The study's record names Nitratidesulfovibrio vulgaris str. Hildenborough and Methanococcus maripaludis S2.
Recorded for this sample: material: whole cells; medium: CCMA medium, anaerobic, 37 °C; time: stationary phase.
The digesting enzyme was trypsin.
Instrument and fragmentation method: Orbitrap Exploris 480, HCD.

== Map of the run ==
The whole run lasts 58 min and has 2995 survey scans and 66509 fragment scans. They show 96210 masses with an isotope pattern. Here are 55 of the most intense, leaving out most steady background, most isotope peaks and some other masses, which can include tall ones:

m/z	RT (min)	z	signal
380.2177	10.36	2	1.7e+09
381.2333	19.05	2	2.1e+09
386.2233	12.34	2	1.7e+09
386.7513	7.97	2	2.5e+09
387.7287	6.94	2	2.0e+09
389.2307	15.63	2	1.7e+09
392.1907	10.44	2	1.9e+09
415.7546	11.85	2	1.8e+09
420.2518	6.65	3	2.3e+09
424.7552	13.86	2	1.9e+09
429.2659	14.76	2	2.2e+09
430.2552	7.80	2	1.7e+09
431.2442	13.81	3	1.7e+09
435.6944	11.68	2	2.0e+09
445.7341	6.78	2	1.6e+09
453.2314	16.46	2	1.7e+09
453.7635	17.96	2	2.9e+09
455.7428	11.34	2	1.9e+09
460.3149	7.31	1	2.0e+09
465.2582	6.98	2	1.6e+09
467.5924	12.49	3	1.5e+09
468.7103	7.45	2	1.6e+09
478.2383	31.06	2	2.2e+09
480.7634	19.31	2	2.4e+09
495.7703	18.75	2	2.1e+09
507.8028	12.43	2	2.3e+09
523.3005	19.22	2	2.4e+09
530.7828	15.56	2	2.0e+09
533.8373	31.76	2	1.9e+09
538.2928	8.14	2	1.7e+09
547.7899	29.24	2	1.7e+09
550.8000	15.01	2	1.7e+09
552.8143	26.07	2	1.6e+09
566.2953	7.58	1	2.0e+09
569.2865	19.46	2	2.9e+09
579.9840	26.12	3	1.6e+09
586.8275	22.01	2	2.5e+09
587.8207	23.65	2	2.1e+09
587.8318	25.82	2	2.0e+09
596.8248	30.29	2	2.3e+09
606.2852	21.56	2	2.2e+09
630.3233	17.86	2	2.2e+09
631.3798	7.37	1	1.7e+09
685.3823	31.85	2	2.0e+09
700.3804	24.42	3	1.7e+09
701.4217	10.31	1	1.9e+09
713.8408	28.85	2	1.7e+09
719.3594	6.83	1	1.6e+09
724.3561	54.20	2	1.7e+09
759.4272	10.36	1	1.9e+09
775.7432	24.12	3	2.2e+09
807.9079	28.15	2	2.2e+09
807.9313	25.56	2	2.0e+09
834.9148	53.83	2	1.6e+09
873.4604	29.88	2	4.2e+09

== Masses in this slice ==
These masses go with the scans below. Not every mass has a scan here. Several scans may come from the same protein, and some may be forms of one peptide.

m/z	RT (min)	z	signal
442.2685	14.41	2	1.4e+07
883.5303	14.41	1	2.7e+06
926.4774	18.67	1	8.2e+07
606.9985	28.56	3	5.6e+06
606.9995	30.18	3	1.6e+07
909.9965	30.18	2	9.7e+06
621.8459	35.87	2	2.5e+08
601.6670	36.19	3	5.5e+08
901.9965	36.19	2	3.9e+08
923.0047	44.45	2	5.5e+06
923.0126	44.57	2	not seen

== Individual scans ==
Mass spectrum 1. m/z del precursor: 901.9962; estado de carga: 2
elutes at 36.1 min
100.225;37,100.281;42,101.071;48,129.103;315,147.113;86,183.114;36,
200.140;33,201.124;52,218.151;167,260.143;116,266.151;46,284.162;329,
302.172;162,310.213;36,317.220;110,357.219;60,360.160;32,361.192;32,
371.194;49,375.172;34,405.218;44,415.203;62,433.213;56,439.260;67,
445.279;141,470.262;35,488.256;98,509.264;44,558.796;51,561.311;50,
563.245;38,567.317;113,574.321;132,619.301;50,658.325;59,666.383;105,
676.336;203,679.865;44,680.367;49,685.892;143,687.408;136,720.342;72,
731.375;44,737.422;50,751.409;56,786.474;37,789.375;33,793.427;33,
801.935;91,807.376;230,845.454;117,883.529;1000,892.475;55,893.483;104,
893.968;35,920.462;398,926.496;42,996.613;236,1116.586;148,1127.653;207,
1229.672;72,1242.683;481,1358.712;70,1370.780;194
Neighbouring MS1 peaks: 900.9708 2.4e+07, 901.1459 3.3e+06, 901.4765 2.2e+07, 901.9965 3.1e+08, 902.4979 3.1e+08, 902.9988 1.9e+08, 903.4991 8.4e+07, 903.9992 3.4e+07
Fragment matches: 147.113 = y1 | 218.151 = y2 | 317.220 = y3 | 445.279 = y4 | 574.321 = y5 | 687.408 = y6 | 786.474 = y7 | 883.529 = y8 | 996.613 = y9 | 1127.653 = y10 | 1242.683 = y11 | 1370.780 = y12 | 685.892 = y12^2+ | 751.409 = y13^2+ | 801.935 = y14^2+ | 845.454 = y15^2+ | 201.124 = b2 | 302.172 = b3 | 433.213 = b4 | 561.311 = b5 | 676.336 = b6 | 807.376 = b7 | 920.462 = b8 | 509.264 = b9^2+ | 1116.586 = b10 | 558.796 = b10^2+ | 1229.672 = b11 | 1358.712 = b12 | 679.865 = b12^2+ | 793.427 = b14^2+ | 129.103 = y1-H2O | 200.140 = y2-H2O | 183.114 = b2-H2O | 284.162 = b3-H2O | 415.203 = b4-H2O | 658.325 = b6-H2O | 405.218 = a4 | 893.483 = precursor-NH3^2+ | 260.143 = MK internal | 310.213 = LPV internal | 360.160 = DML internal | 361.192 = TMK internal | 371.194 = LEQ internal | 375.172 = MKD internal | 439.260 = PVLE internal | 470.262 = VLEQ internal | 488.256 = KDML internal | 567.317 = PVLEQ internal | 666.383 = PVLEQV internal | 101.071 = Q immonium | 680.367 = b12^2+ 13C
ID: ISTMKDMLPVLEQVAK
Confidence: 99%

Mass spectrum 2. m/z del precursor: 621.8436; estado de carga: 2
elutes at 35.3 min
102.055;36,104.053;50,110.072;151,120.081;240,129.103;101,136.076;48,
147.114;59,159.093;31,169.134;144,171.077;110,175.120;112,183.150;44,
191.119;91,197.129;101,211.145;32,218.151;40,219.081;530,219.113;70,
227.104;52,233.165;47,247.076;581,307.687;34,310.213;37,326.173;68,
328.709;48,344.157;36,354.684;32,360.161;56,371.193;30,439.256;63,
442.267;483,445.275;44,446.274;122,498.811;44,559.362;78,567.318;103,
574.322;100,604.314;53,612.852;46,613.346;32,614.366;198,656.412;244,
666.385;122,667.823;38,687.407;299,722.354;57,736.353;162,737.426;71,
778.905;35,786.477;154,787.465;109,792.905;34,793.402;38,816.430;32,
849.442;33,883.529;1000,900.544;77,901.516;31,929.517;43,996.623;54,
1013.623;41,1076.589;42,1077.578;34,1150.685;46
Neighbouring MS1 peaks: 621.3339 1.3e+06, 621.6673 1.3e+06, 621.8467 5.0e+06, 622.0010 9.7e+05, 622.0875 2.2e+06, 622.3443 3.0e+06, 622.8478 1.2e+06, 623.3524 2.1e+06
Relative to scan 1, the neutral mass is about 560.31 Da lighter. Shared peaks include that scan's y1, y2, y4, y5, y6, y7, y8 and y9. Shifted by that mass: scan 1's b7 to 247.076 (b2 here), b8 to 360.161 (b3 here).
Fragment matches: 147.114 = y1 | 218.151 = y2 | 445.275 = y4 | 574.322 = y5 | 687.407 = y6 | 786.477 = y7 | 883.529 = y8 | 442.267 = y8^2+ | 996.623 = y9 | 498.811 = y9^2+ | 247.076 = b2 | 360.161 = b3 | 129.103 = y1-H2O | 219.081 = a2 | 169.134 = PV-CO internal | 183.150 = LP-CO internal | 197.129 = PV internal | 211.145 = LP internal | 310.213 = LPV internal | 371.193 = LEQ internal | 439.256 = PVLE internal | 567.318 = PVLEQ internal | 666.385 = PVLEQV internal | 102.055 = E immonium | 104.053 = M immonium
ID: DMLPVLEQVAK
Confidence: 99%
Likely interfering peptide: WGHGNALAQVYHHIIMPLATVR (4+), giving 175.120 = y1 | 446.274 = y4 | 559.362 = y5 | 656.412 = y6 | 736.353 = b7 | 900.544 = y8 | 1013.623 = y9 | 1150.685 = y10

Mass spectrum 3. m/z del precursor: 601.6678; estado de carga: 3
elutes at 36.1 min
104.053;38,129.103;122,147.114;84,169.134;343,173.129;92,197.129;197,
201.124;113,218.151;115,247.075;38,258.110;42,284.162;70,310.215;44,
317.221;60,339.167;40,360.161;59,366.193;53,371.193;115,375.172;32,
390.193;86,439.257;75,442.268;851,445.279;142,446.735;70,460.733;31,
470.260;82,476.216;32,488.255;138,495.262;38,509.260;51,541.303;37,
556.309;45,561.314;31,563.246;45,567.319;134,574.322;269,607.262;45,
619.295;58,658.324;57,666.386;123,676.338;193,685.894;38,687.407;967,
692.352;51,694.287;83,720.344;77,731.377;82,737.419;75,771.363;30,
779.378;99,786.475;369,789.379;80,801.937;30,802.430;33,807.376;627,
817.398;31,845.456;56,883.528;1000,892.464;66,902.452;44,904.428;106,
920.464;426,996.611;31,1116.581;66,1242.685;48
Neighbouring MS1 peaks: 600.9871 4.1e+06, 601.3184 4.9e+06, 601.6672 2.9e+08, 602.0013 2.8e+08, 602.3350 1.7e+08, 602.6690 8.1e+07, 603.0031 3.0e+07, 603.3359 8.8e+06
The same neutral mass as scan 1, in a different charge state and at about the same time. The peaks in common include that scan's y6, y7, y8, y9, y11, y12^2+, y14^2+ and y15^2+.
Fragment matches: 147.114 = y1 | 218.151 = y2 | 317.221 = y3 | 445.279 = y4 | 574.322 = y5 | 687.407 = y6 | 786.475 = y7 | 883.528 = y8 | 442.268 = y8^2+ | 996.611 = y9 | 1242.685 = y11 | 685.894 = y12^2+ | 801.937 = y14^2+ | 845.456 = y15^2+ | 201.124 = b2 | 561.314 = b5 | 676.338 = b6 | 807.376 = b7 | 920.464 = b8 | 460.733 = b8^2+ | 509.260 = b9^2+ | 1116.581 = b10 | 129.103 = y1-H2O | 556.309 = y5-H2O | 284.162 = b3-H2O | 658.324 = b6-H2O | 902.452 = b8-H2O | 173.129 = a2 | 779.378 = a7 | 892.464 = a8 | 169.134 = PV-CO internal | 197.129 = PV internal | 247.075 = DM internal | 258.110 = EQ internal | 310.215 = LPV internal | 360.161 = DML internal | 371.193 = LEQ internal | 375.172 = MKD internal | 439.257 = PVLE internal | 470.260 = VLEQ internal | 476.216 = TMKD internal | 488.255 = KDML internal | 567.319 = PVLEQ internal | 666.386 = PVLEQV internal | 104.053 = M immonium
ID: ISTMKDMLPVLEQVAK
Confidence: 99%

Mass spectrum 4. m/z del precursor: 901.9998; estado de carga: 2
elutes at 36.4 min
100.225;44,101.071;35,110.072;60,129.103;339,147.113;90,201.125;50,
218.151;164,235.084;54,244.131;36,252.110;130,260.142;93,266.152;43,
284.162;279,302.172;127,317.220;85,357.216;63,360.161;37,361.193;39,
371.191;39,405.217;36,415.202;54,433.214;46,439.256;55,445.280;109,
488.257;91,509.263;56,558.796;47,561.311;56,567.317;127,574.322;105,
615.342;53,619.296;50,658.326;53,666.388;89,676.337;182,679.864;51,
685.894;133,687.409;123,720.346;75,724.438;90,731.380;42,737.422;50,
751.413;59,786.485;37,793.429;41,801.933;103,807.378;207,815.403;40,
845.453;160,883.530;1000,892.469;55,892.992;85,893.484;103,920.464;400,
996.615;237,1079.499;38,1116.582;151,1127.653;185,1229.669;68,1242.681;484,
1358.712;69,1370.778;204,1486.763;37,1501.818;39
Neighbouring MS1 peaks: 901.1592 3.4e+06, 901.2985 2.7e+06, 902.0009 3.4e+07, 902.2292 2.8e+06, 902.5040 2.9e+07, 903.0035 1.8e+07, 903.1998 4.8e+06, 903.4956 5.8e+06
The same neutral mass as scan 3, in a different charge state and at about the same time. Recurring here: that scan's y5, y6, y8, y9, y11, y12^2+, y14^2+ and y15^2+.
Fragment matches: 147.113 = y1 | 218.151 = y2 | 317.220 = y3 | 445.280 = y4 | 574.322 = y5 | 687.409 = y6 | 883.530 = y8 | 996.615 = y9 | 1127.653 = y10 | 1242.681 = y11 | 1370.778 = y12 | 685.894 = y12^2+ | 1501.818 = y13 | 751.413 = y13^2+ | 801.933 = y14^2+ | 845.453 = y15^2+ | 201.125 = b2 | 302.172 = b3 | 433.214 = b4 | 561.311 = b5 | 676.337 = b6 | 807.378 = b7 | 920.464 = b8 | 509.263 = b9^2+ | 1116.582 = b10 | 558.796 = b10^2+ | 1229.669 = b11 | 615.342 = b11^2+ | 1358.712 = b12 | 679.864 = b12^2+ | 1486.763 = b13 | 793.429 = b14^2+ | 129.103 = y1-H2O | 284.162 = b3-H2O | 415.202 = b4-H2O | 658.326 = b6-H2O | 405.217 = a4 | 892.469 = a8 | 892.992 = precursor-H2O^2+ | 893.484 = precursor-NH3^2+ | 244.131 = KD internal | 260.142 = MK internal | 360.161 = DML internal | 361.193 = TMK internal | 371.191 = LEQ internal | 439.256 = PVLE internal | 488.257 = KDML internal | 567.317 = PVLEQ internal | 666.388 = PVLEQV internal | 101.071 = Q immonium
ID: ISTMKDMLPVLEQVAK
Confidence: 99%

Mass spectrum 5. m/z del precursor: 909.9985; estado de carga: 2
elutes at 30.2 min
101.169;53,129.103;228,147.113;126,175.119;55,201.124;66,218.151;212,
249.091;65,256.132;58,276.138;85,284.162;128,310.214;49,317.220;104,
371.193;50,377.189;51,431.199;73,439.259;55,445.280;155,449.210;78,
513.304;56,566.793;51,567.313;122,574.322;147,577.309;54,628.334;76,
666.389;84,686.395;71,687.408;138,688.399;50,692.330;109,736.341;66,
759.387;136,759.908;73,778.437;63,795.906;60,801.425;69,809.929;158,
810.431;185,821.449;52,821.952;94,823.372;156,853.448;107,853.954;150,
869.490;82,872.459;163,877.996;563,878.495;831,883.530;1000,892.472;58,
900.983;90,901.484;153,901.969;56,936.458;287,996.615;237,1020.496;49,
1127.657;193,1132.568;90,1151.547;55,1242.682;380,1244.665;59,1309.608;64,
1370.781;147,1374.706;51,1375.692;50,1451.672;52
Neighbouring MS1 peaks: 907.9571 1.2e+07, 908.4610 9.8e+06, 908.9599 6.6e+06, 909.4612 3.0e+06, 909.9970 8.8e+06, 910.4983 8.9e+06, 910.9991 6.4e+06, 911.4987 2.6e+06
Relative to scan 4, this peptide measures about 16.00 Da heavier. Recurring here: scan 4's y4, y5, y6, y8, y9, y10, y11 and y12. Moved by the same mass: scan 4's b4 to 449.210, b5 to 577.309, b6 to 692.330, b7 to 823.372, b8 to 936.458.
Fragment matches: 147.113 = y1 | 218.151 = y2 | 317.220 = y3 | 445.280 = y4 | 574.322 = y5 | 687.408 = y6 | 883.530 = y8 | 996.615 = y9 | 1127.657 = y10 | 1242.682 = y11 | 1370.781 = y12 | 809.929 = y14^2+ | 853.448 = y15^2+ | 201.124 = b2 | 449.210 = b4 | 577.309 = b5 | 692.330 = b6 | 823.372 = b7 | 936.458 = b8 | 1132.568 = b10 | 566.793 = b10^2+ | 1374.706 = b12 | 801.425 = b14^2+ | 129.103 = y1-H2O | 821.449 = y15-CH4SO^2+ | 284.162 = b3-H2O | 431.199 = b4-H2O | 513.304 = b5-CH4SO | 628.334 = b6-CH4SO | 872.459 = b8-CH4SO | 877.996 = precursor-CH4SO^2+ | 900.983 = precursor-H2O^2+ | 901.484 = precursor-NH3^2+ | 249.091 = TM(ox) internal | 276.138 = M(ox)K internal | 310.214 = LPV internal | 371.193 = LEQ internal | 377.189 = TM(ox)K internal | 439.259 = PVLE internal | 567.313 = PVLEQ internal | 666.389 = PVLEQV internal | 810.431 = y14^2+ 13C | 821.952 = y15-CH4SO^2+ 13C | 853.954 = y15^2+ 13C | 878.495 = precursor-CH4SO^2+ 13C
ID: ISTM(ox)KDMLPVLEQVAK
Confidence: 99%

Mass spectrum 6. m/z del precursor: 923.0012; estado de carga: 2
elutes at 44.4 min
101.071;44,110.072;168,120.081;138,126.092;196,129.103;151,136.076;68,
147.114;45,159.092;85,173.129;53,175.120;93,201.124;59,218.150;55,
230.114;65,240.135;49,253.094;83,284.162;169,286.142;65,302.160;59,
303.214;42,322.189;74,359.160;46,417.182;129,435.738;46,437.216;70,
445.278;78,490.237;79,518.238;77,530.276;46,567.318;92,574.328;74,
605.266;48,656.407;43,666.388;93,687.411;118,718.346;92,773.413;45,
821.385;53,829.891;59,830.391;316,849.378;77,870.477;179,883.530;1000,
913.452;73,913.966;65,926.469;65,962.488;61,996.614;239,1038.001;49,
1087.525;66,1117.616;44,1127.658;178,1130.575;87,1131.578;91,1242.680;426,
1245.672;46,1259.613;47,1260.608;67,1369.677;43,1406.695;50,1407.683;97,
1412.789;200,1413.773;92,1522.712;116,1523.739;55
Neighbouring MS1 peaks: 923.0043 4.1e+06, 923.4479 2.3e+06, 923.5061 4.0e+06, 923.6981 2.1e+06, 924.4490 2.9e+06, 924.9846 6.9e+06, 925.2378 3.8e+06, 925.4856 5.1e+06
Against scan 4, the neutral mass is about 42.00 Da heavier. The peaks in common include that scan's y2, y4, y5, y6, y8, y9, y10 and y11. Shifted by that mass: scan 4's b6 to 718.346, b7 to 849.378, y12 to 1412.789.
Fragment matches: 147.114 = y1 | 218.150 = y2 | 445.278 = y4 | 574.328 = y5 | 687.411 = y6 | 883.530 = y8 | 996.614 = y9 | 1127.658 = y10 | 1242.680 = y11 | 1412.789 = y12 | 201.124 = b2 | 718.346 = b6 | 849.378 = b7 | 129.103 = y1-H2O | 284.162 = b3-H2O | 173.129 = a2 | 286.142 = K(ac)D internal | 417.182 = MK(ac)D internal | 490.237 = STMK(ac) internal | 567.318 = PVLEQ internal | 666.388 = PVLEQV internal | 101.071 = Q immonium | 126.092 = K(ac)-NH3 immonium
ID: ISTMK(ac)DMLPVLEQVAK
Confidence: 99%

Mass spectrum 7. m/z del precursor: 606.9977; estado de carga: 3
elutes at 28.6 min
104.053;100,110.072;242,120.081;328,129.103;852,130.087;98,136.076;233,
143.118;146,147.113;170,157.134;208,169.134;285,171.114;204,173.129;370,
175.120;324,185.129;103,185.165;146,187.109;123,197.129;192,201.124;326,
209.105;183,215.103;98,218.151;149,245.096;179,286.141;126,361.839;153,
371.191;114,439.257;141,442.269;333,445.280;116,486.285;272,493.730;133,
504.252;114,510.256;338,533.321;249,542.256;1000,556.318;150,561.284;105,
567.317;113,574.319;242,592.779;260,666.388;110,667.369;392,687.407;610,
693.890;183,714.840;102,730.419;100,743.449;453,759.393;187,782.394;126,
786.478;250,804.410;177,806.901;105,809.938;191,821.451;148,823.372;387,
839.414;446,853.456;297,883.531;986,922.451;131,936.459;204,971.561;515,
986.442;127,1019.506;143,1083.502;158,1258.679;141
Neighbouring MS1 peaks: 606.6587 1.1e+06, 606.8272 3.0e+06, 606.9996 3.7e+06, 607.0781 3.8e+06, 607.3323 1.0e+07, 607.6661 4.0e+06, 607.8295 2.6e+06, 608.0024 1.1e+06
The same neutral mass as scan 5, in a different charge state, but 2 min earlier. A modification may sit on another residue here, which would move the fragments between the two sites. Recurring here: that scan's y1, y2, y4, y5, y6, y8, y14^2+ and y15^2+.
Fragment matches: 147.113 = y1 | 218.151 = y2 | 445.280 = y4 | 574.319 = y5 | 687.407 = y6 | 786.478 = y7 | 883.531 = y8 | 442.269 = y8^2+ | 1258.679 = y11 | 693.890 = y12^2+ | 809.938 = y14^2+ | 853.456 = y15^2+ | 201.124 = b2 | 823.372 = b7 | 936.459 = b8 | 129.103 = y1-H2O | 130.087 = y1-NH3 | 556.318 = y5-H2O | 821.451 = y15-CH4SO^2+ | 173.129 = a2 | 439.257 = PVLE internal | 504.252 = KDM(ox)L internal | 567.317 = PVLEQ internal | 666.388 = PVLEQV internal | 104.053 = M immonium
ID: ISTMKDM(ox)LPVLEQVAK
Confidence: 98%

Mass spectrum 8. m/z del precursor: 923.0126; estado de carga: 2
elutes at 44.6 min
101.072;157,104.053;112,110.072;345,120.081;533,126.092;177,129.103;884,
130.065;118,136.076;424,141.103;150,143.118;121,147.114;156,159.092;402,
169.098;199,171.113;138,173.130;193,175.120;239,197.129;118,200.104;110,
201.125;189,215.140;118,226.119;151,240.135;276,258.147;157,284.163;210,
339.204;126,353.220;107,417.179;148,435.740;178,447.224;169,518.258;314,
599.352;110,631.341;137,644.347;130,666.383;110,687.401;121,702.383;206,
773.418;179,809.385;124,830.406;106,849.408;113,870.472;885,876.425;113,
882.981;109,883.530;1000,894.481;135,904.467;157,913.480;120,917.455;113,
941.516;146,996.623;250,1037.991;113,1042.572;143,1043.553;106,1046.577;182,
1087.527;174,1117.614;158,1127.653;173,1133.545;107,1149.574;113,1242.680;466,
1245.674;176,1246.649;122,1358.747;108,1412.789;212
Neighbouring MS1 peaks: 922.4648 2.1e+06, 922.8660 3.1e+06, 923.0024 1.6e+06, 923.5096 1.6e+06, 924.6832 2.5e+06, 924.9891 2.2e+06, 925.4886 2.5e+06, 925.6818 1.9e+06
Same precursor as scan 6 and at about the same time. Shared peaks include that scan's b2, y1, y6, y8, y9, y10, y11 and y12.
Fragment matches: 147.114 = y1 | 687.401 = y6 | 883.530 = y8 | 996.623 = y9 | 1127.653 = y10 | 1242.680 = y11 | 1412.789 = y12 | 201.125 = b2 | 129.103 = y1-H2O | 284.163 = b3-H2O | 173.130 = a2 | 666.383 = PVLEQV internal | 101.072 = Q immonium | 104.053 = M immonium | 126.092 = K(ac)-NH3 immonium | 143.118 = K(ac) immonium
ID: ISTMK(ac)DMLPVLEQVAK
Confidence: 90%

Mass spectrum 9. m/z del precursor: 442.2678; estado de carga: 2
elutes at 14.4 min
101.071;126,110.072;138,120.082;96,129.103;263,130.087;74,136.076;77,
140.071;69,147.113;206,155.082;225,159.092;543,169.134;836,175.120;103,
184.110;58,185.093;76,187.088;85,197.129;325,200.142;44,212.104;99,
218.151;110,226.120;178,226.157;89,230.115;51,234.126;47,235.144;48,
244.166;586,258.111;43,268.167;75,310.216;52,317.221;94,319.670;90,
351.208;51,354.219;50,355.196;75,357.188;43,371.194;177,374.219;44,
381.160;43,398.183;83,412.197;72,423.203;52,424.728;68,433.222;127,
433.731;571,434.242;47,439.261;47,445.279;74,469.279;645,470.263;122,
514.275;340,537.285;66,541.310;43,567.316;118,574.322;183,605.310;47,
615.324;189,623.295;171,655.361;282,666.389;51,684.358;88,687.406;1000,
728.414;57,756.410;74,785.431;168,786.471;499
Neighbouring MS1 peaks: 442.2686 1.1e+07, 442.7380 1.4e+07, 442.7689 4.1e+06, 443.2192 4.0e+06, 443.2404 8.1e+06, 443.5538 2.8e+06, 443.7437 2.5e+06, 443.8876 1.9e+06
Compared with scan 2, this peptide measures about 359.15 Da lighter. The peaks in common include that scan's y1, y2, y4, y5, y6 and y7.
Fragment matches: 147.113 = y1 | 218.151 = y2 | 317.221 = y3 | 445.279 = y4 | 574.322 = y5 | 687.406 = y6 | 786.471 = y7 | 197.129 = b2 | 310.216 = b3 | 439.261 = b4 | 567.316 = b5 | 666.389 = b6 | 129.103 = y1-H2O | 130.087 = y1-NH3 | 200.142 = y2-H2O | 169.134 = a2 | 371.194 = LEQ internal | 470.263 = VLEQ internal | 101.071 = Q immonium
ID: PVLEQVAK
Confidence: 99%

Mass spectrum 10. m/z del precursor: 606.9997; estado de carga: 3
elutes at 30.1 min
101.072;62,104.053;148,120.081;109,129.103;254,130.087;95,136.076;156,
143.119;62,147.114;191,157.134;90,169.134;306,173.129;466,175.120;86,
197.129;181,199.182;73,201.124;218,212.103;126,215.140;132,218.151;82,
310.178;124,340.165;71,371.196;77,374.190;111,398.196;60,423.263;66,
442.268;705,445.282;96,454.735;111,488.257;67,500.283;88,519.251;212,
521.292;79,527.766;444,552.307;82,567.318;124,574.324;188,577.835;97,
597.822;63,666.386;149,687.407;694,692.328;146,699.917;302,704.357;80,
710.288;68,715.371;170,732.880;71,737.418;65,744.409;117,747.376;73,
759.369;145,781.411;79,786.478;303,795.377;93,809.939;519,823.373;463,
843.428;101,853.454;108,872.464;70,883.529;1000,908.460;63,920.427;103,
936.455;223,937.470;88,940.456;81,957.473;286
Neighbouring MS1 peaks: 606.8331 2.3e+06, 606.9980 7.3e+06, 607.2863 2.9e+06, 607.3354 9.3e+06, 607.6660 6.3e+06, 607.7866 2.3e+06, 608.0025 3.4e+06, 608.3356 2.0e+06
The same neutral mass as scan 5, in a different charge state and at about the same time. Shared peaks include scan 5's y1, y2, y4, y5, y6, y8, y14^2+ and y15^2+.
Fragment matches: 147.114 = y1 | 218.151 = y2 | 445.282 = y4 | 574.324 = y5 | 687.407 = y6 | 786.478 = y7 | 883.529 = y8 | 442.268 = y8^2+ | 809.939 = y14^2+ | 853.454 = y15^2+ | 201.124 = b2 | 692.328 = b6 | 823.373 = b7 | 936.455 = b8 | 129.103 = y1-H2O | 130.087 = y1-NH3 | 759.369 = b7-CH4SO | 872.464 = b8-CH4SO | 173.129 = a2 | 795.377 = a7 | 908.460 = a8 | 169.134 = PV-CO internal | 197.129 = PV internal | 371.196 = LEQ internal | 488.257 = KDML internal | 567.318 = PVLEQ internal | 666.386 = PVLEQV internal | 101.072 = Q immonium | 104.053 = M immonium
ID: ISTM(ox)KDMLPVLEQVAK
Confidence: 95%

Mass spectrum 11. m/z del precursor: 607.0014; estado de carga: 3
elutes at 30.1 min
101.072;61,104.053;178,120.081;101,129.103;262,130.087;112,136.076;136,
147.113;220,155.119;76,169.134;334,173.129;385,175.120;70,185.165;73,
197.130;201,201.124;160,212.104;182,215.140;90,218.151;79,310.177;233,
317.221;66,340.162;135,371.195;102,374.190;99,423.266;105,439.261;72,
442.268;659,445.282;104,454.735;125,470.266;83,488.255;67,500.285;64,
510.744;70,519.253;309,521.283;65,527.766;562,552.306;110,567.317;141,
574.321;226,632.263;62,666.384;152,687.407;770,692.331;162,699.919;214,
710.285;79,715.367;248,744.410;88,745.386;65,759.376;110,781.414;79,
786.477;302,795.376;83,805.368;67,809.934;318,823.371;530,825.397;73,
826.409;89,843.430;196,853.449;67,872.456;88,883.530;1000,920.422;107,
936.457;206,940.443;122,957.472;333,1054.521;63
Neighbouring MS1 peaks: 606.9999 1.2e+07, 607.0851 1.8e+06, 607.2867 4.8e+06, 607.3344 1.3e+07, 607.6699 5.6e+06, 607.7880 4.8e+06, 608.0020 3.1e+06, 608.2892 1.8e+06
The same neutral mass as scan 5, at another charge and at about the same time. The peaks in common include scan 5's y2, y3, y4, y5, y6, y8, y14^2+ and y15^2+.
Fragment matches: 147.113 = y1 | 218.151 = y2 | 317.221 = y3 | 445.282 = y4 | 574.321 = y5 | 687.407 = y6 | 786.477 = y7 | 883.530 = y8 | 442.268 = y8^2+ | 809.934 = y14^2+ | 853.449 = y15^2+ | 201.124 = b2 | 692.331 = b6 | 823.371 = b7 | 936.457 = b8 | 129.103 = y1-H2O | 130.087 = y1-NH3 | 759.376 = b7-CH4SO | 805.368 = b7-H2O | 872.456 = b8-CH4SO | 173.129 = a2 | 795.376 = a7 | 169.134 = PV-CO internal | 197.130 = PV internal | 371.195 = LEQ internal | 470.266 = VLEQ internal | 488.255 = KDML internal | 567.317 = PVLEQ internal | 666.384 = PVLEQV internal | 101.072 = Q immonium | 104.053 = M immonium
ID: ISTM(ox)KDMLPVLEQVAK
Confidence: 95%

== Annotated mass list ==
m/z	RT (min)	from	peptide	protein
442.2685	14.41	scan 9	PVLEQVAK	groEL
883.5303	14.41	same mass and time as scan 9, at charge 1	PVLEQVAK	groEL
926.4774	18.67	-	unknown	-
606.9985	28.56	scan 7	ISTMKDM(ox)LPVLEQVAK	groEL
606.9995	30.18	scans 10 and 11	ISTM(ox)KDMLPVLEQVAK	groEL
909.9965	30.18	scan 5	ISTM(ox)KDMLPVLEQVAK	groEL
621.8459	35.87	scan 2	DMLPVLEQVAK	groEL
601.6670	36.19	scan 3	ISTMKDMLPVLEQVAK	groEL
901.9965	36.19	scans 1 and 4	ISTMKDMLPVLEQVAK	groEL
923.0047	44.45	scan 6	ISTMK(ac)DMLPVLEQVAK	groEL
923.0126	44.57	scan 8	ISTMK(ac)DMLPVLEQVAK	groEL

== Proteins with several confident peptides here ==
- Scans 1, 2, 3, 4, 5, 6, 7, 8, 9, 10 and 11: 3 peptides of Chaperonin GroEL (groEL, Q72AL6, Nitratidesulfovibrio vulgaris). These scans cover residues 227-242 of its 547 residues.